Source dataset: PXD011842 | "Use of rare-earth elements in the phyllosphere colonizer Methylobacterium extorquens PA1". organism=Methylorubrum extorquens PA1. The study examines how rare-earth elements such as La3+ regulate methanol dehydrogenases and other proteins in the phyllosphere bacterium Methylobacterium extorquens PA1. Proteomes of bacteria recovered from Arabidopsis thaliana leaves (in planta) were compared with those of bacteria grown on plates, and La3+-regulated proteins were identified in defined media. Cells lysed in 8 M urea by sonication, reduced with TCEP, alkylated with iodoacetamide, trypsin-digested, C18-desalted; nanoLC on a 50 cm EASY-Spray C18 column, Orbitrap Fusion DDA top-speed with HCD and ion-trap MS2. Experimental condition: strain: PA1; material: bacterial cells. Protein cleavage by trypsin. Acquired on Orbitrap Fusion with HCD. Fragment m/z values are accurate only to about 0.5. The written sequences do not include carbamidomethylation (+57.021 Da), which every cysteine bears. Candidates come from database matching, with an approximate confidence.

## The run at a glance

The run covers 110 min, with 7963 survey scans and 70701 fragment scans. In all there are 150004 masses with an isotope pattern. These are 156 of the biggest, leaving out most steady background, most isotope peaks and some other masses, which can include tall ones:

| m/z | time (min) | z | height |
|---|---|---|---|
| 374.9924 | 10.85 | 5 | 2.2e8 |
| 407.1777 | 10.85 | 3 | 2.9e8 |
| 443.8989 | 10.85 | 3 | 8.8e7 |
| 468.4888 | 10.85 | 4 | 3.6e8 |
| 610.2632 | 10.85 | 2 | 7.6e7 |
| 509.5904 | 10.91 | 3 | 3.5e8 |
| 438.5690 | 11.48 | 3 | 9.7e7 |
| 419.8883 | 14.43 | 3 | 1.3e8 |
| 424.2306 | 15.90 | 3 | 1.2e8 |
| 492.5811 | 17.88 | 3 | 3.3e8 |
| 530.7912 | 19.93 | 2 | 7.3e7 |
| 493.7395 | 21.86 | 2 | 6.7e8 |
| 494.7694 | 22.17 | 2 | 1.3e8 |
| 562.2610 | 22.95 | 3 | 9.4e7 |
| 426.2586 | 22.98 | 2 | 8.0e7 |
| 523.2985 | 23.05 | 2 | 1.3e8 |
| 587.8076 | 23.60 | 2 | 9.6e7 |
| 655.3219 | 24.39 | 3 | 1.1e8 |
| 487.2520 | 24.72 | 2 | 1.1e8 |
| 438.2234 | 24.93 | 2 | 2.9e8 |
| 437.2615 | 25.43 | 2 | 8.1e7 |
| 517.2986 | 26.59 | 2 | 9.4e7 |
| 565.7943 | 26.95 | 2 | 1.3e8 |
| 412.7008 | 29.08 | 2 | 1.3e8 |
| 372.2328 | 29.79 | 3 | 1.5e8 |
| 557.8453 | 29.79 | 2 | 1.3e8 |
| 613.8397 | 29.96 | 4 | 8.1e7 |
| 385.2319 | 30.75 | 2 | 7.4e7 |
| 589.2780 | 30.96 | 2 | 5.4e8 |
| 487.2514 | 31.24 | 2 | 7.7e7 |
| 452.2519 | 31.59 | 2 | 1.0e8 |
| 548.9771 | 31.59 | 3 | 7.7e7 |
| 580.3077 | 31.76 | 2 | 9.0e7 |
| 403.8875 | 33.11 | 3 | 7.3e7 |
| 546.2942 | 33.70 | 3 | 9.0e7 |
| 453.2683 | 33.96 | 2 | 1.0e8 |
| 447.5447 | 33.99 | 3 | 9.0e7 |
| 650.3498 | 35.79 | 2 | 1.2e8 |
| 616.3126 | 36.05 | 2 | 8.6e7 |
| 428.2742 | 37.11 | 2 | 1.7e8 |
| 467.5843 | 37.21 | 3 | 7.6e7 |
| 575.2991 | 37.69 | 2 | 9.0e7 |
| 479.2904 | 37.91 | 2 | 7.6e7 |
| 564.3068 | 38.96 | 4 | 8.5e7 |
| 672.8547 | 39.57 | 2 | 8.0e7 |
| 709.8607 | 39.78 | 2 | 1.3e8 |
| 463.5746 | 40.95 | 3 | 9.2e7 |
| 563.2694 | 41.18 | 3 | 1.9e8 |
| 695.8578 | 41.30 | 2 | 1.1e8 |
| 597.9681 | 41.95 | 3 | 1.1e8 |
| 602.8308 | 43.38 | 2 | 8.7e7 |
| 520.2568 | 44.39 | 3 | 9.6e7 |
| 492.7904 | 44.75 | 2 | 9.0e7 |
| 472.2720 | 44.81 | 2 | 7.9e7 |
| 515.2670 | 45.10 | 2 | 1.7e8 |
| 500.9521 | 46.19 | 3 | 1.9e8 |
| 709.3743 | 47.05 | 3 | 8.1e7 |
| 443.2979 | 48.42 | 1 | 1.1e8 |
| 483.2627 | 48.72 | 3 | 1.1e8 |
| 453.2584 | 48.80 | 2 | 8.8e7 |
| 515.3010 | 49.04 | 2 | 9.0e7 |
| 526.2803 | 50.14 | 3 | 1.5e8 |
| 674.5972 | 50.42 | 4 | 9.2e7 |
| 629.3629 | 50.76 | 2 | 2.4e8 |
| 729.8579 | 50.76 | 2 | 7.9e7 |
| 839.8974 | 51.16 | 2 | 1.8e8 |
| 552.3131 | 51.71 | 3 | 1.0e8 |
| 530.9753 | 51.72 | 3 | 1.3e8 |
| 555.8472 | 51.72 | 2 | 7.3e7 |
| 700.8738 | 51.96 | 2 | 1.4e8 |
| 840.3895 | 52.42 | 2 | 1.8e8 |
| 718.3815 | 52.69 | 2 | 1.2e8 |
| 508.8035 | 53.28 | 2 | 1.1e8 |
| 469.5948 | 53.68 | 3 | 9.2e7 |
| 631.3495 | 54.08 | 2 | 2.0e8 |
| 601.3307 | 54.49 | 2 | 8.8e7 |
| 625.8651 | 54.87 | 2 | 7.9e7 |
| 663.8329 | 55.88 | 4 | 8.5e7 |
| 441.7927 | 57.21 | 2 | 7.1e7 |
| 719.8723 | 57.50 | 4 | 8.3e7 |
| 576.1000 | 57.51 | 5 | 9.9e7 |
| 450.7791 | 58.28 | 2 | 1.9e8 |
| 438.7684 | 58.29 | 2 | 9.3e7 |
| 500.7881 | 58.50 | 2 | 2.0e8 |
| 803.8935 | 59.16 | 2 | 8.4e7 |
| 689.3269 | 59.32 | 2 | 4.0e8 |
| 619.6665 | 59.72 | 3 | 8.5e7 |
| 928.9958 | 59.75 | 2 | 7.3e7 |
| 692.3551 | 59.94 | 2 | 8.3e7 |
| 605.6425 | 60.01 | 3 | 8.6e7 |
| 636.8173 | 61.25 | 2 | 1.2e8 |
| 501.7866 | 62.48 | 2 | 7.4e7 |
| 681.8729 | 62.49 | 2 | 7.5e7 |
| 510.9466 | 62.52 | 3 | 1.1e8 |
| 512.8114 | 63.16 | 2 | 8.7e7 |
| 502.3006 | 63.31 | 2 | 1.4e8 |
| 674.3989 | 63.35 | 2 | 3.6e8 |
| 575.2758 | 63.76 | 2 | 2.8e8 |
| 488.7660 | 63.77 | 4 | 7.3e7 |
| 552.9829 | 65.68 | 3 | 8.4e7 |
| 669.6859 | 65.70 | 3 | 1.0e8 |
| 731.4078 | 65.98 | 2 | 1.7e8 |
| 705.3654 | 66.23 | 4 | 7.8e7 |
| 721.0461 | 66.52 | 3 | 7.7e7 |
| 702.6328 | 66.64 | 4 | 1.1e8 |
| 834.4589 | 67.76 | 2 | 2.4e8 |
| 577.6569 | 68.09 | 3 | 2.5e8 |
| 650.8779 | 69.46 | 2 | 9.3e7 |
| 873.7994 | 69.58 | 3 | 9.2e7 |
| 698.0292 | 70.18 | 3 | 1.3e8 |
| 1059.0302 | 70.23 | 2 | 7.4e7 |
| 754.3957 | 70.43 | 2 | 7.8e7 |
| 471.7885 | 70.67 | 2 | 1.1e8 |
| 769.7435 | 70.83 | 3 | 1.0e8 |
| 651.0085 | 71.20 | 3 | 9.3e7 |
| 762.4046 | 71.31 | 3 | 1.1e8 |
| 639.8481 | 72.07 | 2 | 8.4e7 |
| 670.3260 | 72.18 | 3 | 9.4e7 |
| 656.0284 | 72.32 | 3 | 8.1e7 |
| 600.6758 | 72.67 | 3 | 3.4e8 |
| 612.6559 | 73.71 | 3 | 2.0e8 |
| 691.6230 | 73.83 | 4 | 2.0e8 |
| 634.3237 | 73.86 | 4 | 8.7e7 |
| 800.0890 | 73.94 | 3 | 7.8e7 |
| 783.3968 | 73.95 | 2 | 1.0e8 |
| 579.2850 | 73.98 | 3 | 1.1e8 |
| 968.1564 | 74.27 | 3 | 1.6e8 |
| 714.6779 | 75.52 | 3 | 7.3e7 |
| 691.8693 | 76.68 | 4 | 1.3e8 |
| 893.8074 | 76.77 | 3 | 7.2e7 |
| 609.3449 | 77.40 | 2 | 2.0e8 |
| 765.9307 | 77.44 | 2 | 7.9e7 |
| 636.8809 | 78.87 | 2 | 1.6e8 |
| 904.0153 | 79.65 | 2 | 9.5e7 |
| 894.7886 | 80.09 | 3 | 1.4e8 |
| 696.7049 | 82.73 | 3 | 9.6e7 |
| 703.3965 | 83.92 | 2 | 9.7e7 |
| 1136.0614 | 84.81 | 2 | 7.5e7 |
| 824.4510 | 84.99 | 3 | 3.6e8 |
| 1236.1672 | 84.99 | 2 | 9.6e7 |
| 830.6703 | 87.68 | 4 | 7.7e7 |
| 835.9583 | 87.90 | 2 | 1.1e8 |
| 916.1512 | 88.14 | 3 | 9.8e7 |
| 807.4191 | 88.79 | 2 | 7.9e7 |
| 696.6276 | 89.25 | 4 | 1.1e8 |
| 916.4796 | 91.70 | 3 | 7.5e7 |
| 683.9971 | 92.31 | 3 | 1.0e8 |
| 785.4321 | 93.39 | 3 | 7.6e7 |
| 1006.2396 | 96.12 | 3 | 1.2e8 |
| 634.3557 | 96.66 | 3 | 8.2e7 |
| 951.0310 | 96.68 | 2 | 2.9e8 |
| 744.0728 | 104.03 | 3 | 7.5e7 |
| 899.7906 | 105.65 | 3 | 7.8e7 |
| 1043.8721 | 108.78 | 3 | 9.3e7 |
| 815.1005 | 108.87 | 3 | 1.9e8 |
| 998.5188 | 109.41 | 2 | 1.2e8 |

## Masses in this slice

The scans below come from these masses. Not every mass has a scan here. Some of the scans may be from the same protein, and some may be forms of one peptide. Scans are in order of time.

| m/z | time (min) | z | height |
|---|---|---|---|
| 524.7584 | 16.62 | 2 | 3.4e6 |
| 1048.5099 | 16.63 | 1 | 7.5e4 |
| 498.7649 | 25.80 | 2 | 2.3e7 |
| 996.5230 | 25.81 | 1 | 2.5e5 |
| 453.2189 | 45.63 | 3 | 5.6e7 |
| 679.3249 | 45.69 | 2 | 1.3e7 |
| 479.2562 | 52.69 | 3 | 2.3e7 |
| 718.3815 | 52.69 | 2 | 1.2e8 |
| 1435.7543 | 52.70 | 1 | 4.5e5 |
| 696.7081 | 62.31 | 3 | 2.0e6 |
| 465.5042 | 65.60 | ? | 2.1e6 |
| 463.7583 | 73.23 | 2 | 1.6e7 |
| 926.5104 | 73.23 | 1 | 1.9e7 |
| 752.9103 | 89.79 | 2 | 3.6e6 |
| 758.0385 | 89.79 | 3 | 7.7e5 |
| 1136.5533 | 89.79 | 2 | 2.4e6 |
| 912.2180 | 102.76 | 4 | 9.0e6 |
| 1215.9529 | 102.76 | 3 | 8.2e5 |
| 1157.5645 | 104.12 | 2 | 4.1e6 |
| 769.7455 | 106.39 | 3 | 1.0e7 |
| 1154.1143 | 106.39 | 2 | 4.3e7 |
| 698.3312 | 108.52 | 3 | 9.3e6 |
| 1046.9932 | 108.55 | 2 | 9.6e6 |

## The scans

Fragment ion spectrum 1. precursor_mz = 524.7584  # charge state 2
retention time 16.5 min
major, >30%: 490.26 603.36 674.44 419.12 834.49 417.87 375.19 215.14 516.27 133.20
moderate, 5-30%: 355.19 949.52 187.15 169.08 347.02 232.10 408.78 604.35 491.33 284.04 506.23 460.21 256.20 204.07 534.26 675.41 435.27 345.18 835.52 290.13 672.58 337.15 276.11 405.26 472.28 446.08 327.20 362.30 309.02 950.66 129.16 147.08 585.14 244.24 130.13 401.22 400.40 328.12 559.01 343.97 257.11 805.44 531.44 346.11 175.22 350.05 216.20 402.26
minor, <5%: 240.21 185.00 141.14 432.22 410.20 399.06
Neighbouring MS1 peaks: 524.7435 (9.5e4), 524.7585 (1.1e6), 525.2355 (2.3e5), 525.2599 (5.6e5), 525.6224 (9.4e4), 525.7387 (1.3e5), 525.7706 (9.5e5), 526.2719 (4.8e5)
Matches:
#1 VDCAIAGSQK: firm, 99%
Source protein: Serine--glyoxylate aminotransferase (KEC54_10185, A0AAX3WMZ9, Methylorubrum extorquens)
Fragment ions: 129.16 is y1-H2O; 147.08 is y1; 187.15 is a2; 215.14 is b2; 345.18 is y3-NH3; 362.30 is y3; 375.19 is b3; 401.22 is y4-H2O; 417.87 is y8^2+; 419.12 is y4; 446.08 is b4; 472.28 is y5-H2O; 490.26 is y5; 491.33 is y5 13C; 603.36 is y6; 604.35 is y6 13C; 674.44 is y7; 675.41 is y7 13C; 834.49 is y8; 835.52 is y8 13C; 949.52 is y9; 950.66 is y9 13C

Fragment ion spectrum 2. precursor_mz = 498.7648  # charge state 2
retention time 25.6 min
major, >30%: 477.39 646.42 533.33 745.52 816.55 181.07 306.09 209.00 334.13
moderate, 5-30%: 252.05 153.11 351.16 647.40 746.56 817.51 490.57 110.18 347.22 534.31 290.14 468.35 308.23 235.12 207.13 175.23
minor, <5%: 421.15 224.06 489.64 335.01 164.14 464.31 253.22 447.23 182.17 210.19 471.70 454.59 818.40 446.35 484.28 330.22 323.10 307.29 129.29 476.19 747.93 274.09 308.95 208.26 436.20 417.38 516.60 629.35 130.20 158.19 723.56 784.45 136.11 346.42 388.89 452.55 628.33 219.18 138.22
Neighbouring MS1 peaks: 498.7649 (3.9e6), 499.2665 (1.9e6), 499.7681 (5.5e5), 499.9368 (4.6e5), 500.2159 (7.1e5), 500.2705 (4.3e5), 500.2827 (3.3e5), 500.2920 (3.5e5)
Matches:
#1 (+43.01)-HAVLGEATR: good, 85%
#2 another sequence or form: speculative, 15%
Source protein: Serine--glyoxylate aminotransferase (KEC54_10185, A0AAX3WMZ9, Methylorubrum extorquens)
Fragment ions: 110.18 is imm. H; 153.11 is a1; 158.19 is y1-NH3; 175.23 is y1; 181.07 is b1; 252.05 is b2; 330.22 is y3-NH3; 347.22 is y3; 351.16 is b3; 446.35 is b4-H2O; 464.31 is b4; 490.57 is prec-NH3^2+; 533.33 is y5; 534.31 is y5 13C; 629.35 is y6-NH3; 646.42 is y6; 647.40 is y6 13C; 745.52 is y7; 746.56 is y7 13C; 816.55 is y8; 817.51 is y8 13C

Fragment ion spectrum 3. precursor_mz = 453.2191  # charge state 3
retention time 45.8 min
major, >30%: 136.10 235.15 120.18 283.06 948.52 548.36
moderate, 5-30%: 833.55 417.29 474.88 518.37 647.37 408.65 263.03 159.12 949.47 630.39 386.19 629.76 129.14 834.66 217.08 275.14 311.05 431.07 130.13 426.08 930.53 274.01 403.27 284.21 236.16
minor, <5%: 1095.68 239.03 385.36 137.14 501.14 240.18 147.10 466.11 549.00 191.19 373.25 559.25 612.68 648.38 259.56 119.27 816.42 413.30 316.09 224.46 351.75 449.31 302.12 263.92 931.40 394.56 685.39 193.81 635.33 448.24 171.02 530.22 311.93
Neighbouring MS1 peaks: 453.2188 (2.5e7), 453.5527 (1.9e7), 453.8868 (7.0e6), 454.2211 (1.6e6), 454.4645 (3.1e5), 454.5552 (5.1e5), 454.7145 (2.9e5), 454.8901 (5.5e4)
Matches:
#1 VYFDWEDQKK: firm, 99%
Source protein: Serine--glyoxylate aminotransferase (KEC54_10185, A0AAX3WMZ9, Methylorubrum extorquens)
Fragment ions: 120.18 is imm. F; 129.14 is y1-H2O; 136.10 is imm. Y; 147.10 is y1; 159.12 is imm. W; 235.15 is a2; 263.03 is b2; 275.14 is y2; 385.36 is y3-H2O; 386.19 is y3-NH3; 403.27 is y3; 408.65 is y6-H2O^2+ or y6-NH3^2+; 417.29 is y6^2+; 474.88 is y7^2+; 518.37 is y4; 548.36 is y8^2+; 629.76 is y9^2+; 647.37 is y5; 648.38 is y5 13C; 833.55 is y6; 834.66 is y6 13C; 948.52 is y7; 949.47 is y7 13C; 1095.68 is y8

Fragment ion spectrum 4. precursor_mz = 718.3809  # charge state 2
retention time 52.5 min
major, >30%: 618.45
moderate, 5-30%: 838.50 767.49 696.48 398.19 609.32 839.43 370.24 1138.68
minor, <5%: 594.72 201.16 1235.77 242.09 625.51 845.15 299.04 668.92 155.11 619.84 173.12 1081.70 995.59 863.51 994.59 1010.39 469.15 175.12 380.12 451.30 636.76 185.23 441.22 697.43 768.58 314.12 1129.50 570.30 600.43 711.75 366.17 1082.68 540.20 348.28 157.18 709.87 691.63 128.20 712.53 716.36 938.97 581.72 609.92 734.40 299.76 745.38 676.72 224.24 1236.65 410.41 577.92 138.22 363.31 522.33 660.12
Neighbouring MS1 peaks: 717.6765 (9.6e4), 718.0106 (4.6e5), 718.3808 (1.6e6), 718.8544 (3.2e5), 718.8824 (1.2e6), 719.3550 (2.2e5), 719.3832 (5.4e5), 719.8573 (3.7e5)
Matches:
#1 VTPGSGVAAASSYLR: firm, 99%
Source protein: Serine--glyoxylate aminotransferase (KEC54_10185, A0AAX3WMZ9, Methylorubrum extorquens)
Fragment ions: 173.12 is a2; 175.12 is y1; 201.16 is b2; 451.30 is y3; 618.45 is y13^2+; 625.51 is y5; 668.92 is y14^2+; 696.48 is y6; 697.43 is y6 13C; 767.49 is y7; 768.58 is y7 13C; 838.50 is y8; 839.43 is y8 13C; 994.59 is y10; 1081.70 is y11; 1082.68 is y11 13C; 1138.68 is y12; 1235.77 is y13; 1236.65 is y13 13C

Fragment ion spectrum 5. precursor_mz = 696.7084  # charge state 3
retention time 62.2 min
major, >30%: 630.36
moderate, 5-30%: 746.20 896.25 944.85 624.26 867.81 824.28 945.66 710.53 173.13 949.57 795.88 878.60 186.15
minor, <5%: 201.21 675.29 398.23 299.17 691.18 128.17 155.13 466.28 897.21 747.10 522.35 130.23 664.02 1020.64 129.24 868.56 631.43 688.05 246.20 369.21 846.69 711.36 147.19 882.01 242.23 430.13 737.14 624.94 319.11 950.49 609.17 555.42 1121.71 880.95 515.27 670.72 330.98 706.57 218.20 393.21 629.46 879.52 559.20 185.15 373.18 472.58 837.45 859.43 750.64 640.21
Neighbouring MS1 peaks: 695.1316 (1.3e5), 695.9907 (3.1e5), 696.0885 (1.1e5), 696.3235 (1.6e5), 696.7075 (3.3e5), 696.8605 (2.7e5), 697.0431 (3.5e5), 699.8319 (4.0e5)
Matches:
#1 VTPGSGVAAASSYLRENPLAK: firm, 99%
Source protein: Serine--glyoxylate aminotransferase (KEC54_10185, A0AAX3WMZ9, Methylorubrum extorquens)
Fragment ions: 147.19 is y1; 173.13 is a2; 218.20 is y2; 624.26 is y19-H2O^3+; 630.36 is y19^3+ or y11-H2O^2+; 710.53 is y13^2+; 746.20 is y14^2+; 824.28 is y16^2+; 867.81 is y17^2+; 896.25 is y18^2+; 944.85 is y19^2+

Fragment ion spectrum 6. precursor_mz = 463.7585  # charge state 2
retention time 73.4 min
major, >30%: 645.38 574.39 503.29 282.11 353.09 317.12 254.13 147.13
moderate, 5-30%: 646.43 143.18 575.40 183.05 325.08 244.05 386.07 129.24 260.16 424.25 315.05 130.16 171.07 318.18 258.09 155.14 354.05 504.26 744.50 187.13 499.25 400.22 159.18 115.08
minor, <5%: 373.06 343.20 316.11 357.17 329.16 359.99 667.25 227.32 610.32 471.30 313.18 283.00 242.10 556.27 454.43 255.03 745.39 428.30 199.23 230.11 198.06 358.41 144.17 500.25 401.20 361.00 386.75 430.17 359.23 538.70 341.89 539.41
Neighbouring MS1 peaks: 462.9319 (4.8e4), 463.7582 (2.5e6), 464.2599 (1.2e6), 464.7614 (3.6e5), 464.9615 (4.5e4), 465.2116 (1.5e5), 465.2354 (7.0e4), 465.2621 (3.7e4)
Matches:
#1 (-17.03)-QAVAAWGLK: firm, 99%
Source protein: Serine--glyoxylate aminotransferase (KEC54_10185, A0AAX3WMZ9, Methylorubrum extorquens)
Fragment ions: 147.13 is y1; 155.14 is a2; 159.18 is imm. W; 183.05 is b2; 254.13 is a3; 260.16 is y2; 282.11 is b3; 317.12 is y3; 353.09 is b4; 354.05 is b4 13C; 424.25 is b5; 503.29 is y4; 504.26 is y4 13C; 556.27 is y5-H2O; 574.39 is y5; 575.40 is y5 13C; 610.32 is b6; 645.38 is y6; 646.43 is y6 13C; 667.25 is b7; 744.50 is y7; 745.39 is y7 13C

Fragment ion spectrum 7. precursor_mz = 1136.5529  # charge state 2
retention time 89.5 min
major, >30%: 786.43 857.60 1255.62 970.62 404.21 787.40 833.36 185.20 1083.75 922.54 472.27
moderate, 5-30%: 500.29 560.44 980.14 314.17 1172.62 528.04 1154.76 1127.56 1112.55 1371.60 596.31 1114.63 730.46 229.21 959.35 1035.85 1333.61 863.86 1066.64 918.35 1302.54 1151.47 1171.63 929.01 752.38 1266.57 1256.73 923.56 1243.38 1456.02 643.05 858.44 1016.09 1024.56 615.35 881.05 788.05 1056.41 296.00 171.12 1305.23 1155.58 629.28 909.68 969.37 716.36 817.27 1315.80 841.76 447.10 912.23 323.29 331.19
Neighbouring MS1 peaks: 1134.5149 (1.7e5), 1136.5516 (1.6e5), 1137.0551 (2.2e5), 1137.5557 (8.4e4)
Matches:
#1 SPEWN(+0.98)SDTVTAILAPEGVDAAK: firm, 98%
Source protein: Serine--glyoxylate aminotransferase (KEC54_10185, A0AAX3WMZ9, Methylorubrum extorquens)
Fragment ions: 185.20 is b2; 314.17 is b3; 404.21 is y4; 472.27 is a4; 500.29 is b4; 560.44 is y6; 615.35 is b5; 786.43 is y8; 787.40 is y8 13C; 817.27 is b7; 857.60 is y9; 858.44 is y9 13C; 918.35 is b8; 970.62 is y10; 980.14 is y19^2+; 1066.64 is y11-NH3; 1083.75 is y11; 1127.56 is prec-H2O^2+; 1154.76 is y12; 1155.58 is y12 13C; 1171.63 is b11-H2O; 1172.62 is b11-NH3; 1255.62 is y13; 1256.73 is y13 13C; 1302.54 is b12; 1456.02 is y15

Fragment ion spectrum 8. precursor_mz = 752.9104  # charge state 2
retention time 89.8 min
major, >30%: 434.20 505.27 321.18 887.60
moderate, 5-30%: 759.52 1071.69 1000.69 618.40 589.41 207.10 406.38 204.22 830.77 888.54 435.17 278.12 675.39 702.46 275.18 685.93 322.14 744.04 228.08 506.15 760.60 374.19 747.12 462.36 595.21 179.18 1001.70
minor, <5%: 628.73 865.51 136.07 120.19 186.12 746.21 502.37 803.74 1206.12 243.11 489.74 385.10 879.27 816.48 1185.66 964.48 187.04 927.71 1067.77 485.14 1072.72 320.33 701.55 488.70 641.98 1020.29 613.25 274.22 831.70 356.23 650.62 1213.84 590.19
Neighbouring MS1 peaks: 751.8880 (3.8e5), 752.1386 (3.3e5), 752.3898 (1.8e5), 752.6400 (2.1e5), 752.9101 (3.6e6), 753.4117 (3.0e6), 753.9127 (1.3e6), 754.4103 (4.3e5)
Matches:
#1 (+43.01)-YNLALGAGLSQVAGK: good, 90%
Source protein: Serine--glyoxylate aminotransferase (KEC54_10185, A0AAX3WMZ9, Methylorubrum extorquens)
Fragment ions: 136.07 is imm. Y; 179.18 is a1; 186.12 is y2-H2O; 204.22 is y2; 207.10 is b1; 275.18 is y3; 321.18 is b2; 356.23 is y4-H2O; 374.19 is y4; 406.38 is a3; 434.20 is b3; 435.17 is b3 13C; 502.37 is y5; 505.27 is b4; 506.15 is b4 13C; 589.41 is y6; 618.40 is b5; 675.39 is b6; 702.46 is y7; 744.04 is prec-H2O^2+; 759.52 is y8; 760.60 is y8 13C; 887.60 is y10; 888.54 is y10 13C; 1000.69 is y11; 1001.70 is y11 13C; 1071.69 is y12; 1072.72 is y12 13C

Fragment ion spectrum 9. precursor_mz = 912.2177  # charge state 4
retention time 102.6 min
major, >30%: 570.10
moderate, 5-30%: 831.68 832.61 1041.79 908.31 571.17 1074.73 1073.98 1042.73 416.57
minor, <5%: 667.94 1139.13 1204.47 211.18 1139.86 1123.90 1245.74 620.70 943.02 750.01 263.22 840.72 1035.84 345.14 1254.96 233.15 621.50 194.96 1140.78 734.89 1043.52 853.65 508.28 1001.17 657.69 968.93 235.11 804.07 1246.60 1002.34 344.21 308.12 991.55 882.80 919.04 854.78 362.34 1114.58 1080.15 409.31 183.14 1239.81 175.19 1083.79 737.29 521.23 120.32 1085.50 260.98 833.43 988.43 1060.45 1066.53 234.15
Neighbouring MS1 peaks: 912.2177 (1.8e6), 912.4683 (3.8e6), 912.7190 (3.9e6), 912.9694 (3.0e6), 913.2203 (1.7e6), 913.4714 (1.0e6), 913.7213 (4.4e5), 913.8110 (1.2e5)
Matches:
#1 VYFDWEDQKKQNPTGYFPYTPPLPLLYGLR: good, 90%
Source protein: Serine--glyoxylate aminotransferase (KEC54_10185, A0AAX3WMZ9, Methylorubrum extorquens)
Fragment ions: 263.22 is b2; 416.57 is y7^2+; 508.28 is y4; 570.10 is y10^2+; 620.70 is y11^2+; 831.68 is y7; 1041.79 is y9; 1042.73 is y9 13C; 1204.47 is b19^2+; 1245.74 is b20-H2O^2+; 1254.96 is b20^2+

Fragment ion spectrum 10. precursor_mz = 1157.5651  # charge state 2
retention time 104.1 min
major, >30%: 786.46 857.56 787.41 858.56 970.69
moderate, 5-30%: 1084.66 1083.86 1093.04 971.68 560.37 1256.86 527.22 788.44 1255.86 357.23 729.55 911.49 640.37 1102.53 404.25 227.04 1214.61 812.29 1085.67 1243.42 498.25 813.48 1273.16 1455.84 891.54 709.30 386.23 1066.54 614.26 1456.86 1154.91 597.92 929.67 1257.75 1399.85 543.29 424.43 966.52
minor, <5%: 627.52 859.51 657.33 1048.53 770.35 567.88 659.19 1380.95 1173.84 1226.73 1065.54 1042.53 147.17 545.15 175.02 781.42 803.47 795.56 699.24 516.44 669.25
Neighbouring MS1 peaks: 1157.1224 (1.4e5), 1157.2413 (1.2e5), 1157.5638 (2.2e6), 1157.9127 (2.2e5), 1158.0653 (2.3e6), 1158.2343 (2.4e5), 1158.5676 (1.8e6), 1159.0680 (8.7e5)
Relative to scan 7, the neutral mass is about 42.02 Da heavier. Recurring here: scan 7's y4, y6, y8, y9, y10, y13 and y15. Shifted by that mass: scan 7's b5 to 657.33.
Matches:
#1 (+43.01)-SPEWNSDTVTAILAPEGVDAAK: fair, 80%
#2 another sequence or form: speculative, 20%
Source protein: Serine--glyoxylate aminotransferase (KEC54_10185, A0AAX3WMZ9, Methylorubrum extorquens), if the peptide is right
Fragment ions: 147.17 is y1; 357.23 is b3; 386.23 is y4-H2O; 404.25 is y4; 543.29 is b4; 560.37 is y6; 640.37 is b5-NH3; 657.33 is b5; 786.46 is y8; 787.41 is y8 13C; 857.56 is y9; 858.56 is y9 13C; 970.69 is y10; 971.68 is y10 13C; 1042.53 is b9-NH3; 1083.86 is y21-H2O^2+ or y11; 1093.04 is y21^2+; 1214.61 is b11-NH3; 1255.86 is y13; 1455.84 is y15; 1456.86 is y15 13C

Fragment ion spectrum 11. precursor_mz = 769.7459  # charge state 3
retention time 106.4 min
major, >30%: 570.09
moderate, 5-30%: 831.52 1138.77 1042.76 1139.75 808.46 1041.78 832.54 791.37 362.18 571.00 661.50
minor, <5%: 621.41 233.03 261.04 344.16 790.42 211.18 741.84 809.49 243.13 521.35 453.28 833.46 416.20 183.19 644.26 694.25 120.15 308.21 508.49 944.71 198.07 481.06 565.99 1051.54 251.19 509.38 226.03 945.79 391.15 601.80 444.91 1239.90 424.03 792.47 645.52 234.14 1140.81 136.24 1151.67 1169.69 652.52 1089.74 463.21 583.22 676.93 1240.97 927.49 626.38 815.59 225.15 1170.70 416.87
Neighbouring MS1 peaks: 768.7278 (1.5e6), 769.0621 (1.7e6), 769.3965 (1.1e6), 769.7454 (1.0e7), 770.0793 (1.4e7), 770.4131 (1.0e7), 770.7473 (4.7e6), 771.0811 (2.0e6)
Compared with scan 9, the neutral mass is about 1338.63 Da lighter. Recurring here: scan 9's y4, y7, y9 and y10^2+.
Matches:
#1 QNPTGYFPYTPPLPLLYGLR: firm, 99%
Source protein: Serine--glyoxylate aminotransferase (KEC54_10185, A0AAX3WMZ9, Methylorubrum extorquens)
Fragment ions: 120.15 is imm. F; 243.13 is b2; 508.49 is y4; 521.35 is y9^2+; 570.09 is y10^2+; 621.41 is y5; 644.26 is b6-NH3; 661.50 is b6; 790.42 is b7-H2O; 791.37 is b7-NH3; 792.47 is b7-NH3 13C; 808.46 is b7; 809.49 is b7 13C; 831.52 is y7; 832.54 is y7 13C; 944.71 is y8; 1041.78 is y9; 1051.54 is b9-NH3; 1138.77 is y10; 1139.75 is y10 13C; 1169.69 is b10; 1170.70 is b10 13C; 1239.90 is y11; 1240.97 is y11 13C

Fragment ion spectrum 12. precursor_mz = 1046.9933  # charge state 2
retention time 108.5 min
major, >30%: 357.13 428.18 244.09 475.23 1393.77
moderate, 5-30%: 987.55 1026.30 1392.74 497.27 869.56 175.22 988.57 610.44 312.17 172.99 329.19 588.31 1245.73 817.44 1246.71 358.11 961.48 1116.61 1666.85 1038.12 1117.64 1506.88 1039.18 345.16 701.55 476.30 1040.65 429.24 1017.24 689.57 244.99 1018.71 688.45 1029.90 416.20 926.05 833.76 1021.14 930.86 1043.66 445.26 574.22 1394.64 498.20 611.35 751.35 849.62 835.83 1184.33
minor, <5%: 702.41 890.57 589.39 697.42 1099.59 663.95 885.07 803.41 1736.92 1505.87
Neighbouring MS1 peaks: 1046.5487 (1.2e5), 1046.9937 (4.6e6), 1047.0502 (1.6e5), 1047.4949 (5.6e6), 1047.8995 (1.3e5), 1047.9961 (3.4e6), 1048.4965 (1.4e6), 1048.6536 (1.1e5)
Matches:
#1 (+43.01)-EALACLFEEGLENVYHR: good, 90%
Source protein: Serine--glyoxylate aminotransferase (KEC54_10185, A0AAX3WMZ9, Methylorubrum extorquens)
Fragment ions: 172.99 is b1; 175.22 is y1; 244.09 is b2; 312.17 is y2; 329.19 is a3; 357.13 is b3; 358.11 is b3 13C; 428.18 is b4; 429.24 is b4 13C; 475.23 is y3; 476.30 is y3 13C; 574.22 is y4; 588.31 is b5; 589.39 is b5 13C; 688.45 is y5; 701.55 is b6; 702.41 is b6 13C; 817.44 is y6; 833.76 is y13^2+; 987.55 is y8; 988.57 is y8 13C; 1038.12 is prec-H2O^2+; 1099.59 is y9-NH3; 1116.61 is y9; 1117.64 is y9 13C; 1245.73 is y10; 1246.71 is y10 13C; 1392.74 is y11; 1505.87 is y12; 1736.92 is y14

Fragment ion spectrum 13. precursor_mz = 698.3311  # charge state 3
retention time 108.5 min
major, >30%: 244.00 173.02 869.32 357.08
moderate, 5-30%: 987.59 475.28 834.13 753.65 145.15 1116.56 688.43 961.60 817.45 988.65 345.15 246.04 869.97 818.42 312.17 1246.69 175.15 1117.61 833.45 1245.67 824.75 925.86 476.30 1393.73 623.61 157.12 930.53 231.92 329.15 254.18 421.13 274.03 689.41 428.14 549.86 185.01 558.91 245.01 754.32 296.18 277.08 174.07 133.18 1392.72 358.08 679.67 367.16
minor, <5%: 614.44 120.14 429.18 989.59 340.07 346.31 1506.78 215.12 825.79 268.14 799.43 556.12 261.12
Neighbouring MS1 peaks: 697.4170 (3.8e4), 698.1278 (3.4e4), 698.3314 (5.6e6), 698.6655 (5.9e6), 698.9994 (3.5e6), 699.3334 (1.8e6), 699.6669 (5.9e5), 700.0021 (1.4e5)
Same neutral mass as scan 12, at another charge and at about the same time. The peaks in common include that scan's y3, y5, y6, y8, y9, y10, y11 and y13^2+.
Matches:
#1 (+43.01)-EALACLFEEGLENVYHR: good, 90%
Source protein: Serine--glyoxylate aminotransferase (KEC54_10185, A0AAX3WMZ9, Methylorubrum extorquens)
Fragment ions: 120.14 is imm. F; 145.15 is a1; 173.02 is b1; 175.15 is y1; 244.00 is b2; 312.17 is y2; 329.15 is a3; 357.08 is b3; 358.08 is b3 13C; 428.14 is b4; 475.28 is y3; 556.12 is y13^3+; 558.91 is y9^2+; 614.44 is y10-H2O^2+; 623.61 is y10^2+; 688.43 is y5; 689.41 is y5 13C; 753.65 is y12^2+; 799.43 is y6-H2O; 817.45 is y6; 833.45 is y13^2+; 869.32 is y14^2+; 925.86 is y15^2+; 930.53 is y7; 987.59 is y8; 988.65 is y8 13C; 1116.56 is y9; 1117.61 is y9 13C; 1245.67 is y10; 1392.72 is y11

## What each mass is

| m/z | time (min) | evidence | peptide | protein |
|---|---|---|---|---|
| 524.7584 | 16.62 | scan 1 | VDCAIAGSQK | Serine--glyoxylate aminotransferase (A0AAX3WMZ9) |
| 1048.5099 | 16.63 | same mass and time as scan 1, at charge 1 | VDCAIAGSQK | Serine--glyoxylate aminotransferase (A0AAX3WMZ9) |
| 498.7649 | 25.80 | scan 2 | (+43.01)-HAVLGEATR | Serine--glyoxylate aminotransferase (A0AAX3WMZ9) |
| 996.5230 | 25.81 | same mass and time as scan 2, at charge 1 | (+43.01)-HAVLGEATR | Serine--glyoxylate aminotransferase (A0AAX3WMZ9) |
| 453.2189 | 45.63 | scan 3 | VYFDWEDQKK | Serine--glyoxylate aminotransferase (A0AAX3WMZ9) |
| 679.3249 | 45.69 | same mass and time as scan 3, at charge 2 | VYFDWEDQKK | Serine--glyoxylate aminotransferase (A0AAX3WMZ9) |
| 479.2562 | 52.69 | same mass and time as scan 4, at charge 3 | VTPGSGVAAASSYLR | Serine--glyoxylate aminotransferase (A0AAX3WMZ9) |
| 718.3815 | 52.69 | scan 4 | VTPGSGVAAASSYLR | Serine--glyoxylate aminotransferase (A0AAX3WMZ9) |
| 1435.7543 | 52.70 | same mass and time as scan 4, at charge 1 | VTPGSGVAAASSYLR | Serine--glyoxylate aminotransferase (A0AAX3WMZ9) |
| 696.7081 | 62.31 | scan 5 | VTPGSGVAAASSYLRENPLAK | Serine--glyoxylate aminotransferase (A0AAX3WMZ9) |
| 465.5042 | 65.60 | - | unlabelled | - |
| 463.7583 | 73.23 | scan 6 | (-17.03)-QAVAAWGLK | Serine--glyoxylate aminotransferase (A0AAX3WMZ9) |
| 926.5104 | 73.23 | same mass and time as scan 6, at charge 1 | (-17.03)-QAVAAWGLK | Serine--glyoxylate aminotransferase (A0AAX3WMZ9) |
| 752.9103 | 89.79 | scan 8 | (+43.01)-YNLALGAGLSQVAGK | Serine--glyoxylate aminotransferase (A0AAX3WMZ9) |
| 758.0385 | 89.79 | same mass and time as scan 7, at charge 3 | SPEWN(+0.98)SDTVTAILAPEGVDAAK | Serine--glyoxylate aminotransferase (A0AAX3WMZ9) |
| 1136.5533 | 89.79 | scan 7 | SPEWN(+0.98)SDTVTAILAPEGVDAAK | Serine--glyoxylate aminotransferase (A0AAX3WMZ9) |
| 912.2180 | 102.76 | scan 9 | VYFDWEDQKKQNPTGYFPYTPPLPLLYGLR | Serine--glyoxylate aminotransferase (A0AAX3WMZ9) |
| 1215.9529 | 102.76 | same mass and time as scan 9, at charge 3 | VYFDWEDQKKQNPTGYFPYTPPLPLLYGLR | Serine--glyoxylate aminotransferase (A0AAX3WMZ9) |
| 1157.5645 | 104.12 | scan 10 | (+43.01)-SPEWNSDTVTAILAPEGVDAAK (uncertain) | Serine--glyoxylate aminotransferase (A0AAX3WMZ9), if the peptide is right |
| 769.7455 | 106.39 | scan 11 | QNPTGYFPYTPPLPLLYGLR | Serine--glyoxylate aminotransferase (A0AAX3WMZ9) |
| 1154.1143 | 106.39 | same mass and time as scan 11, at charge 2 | QNPTGYFPYTPPLPLLYGLR | Serine--glyoxylate aminotransferase (A0AAX3WMZ9) |
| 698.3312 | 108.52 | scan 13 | (+43.01)-EALACLFEEGLENVYHR | Serine--glyoxylate aminotransferase (A0AAX3WMZ9) |
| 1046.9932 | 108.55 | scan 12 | (+43.01)-EALACLFEEGLENVYHR | Serine--glyoxylate aminotransferase (A0AAX3WMZ9) |

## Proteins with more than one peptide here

- Scans 1, 2, 3, 4, 5, 6, 7, 8, 9, 11, 12 and 13: 11 peptides of Serine--glyoxylate aminotransferase (KEC54_10185, A0AAX3WMZ9, Methylorubrum extorquens). These scans cover residues 192-201, 235-299, 304-325, 334-348 and 381-401 of its 402 residues. Scan 10 may belong here too.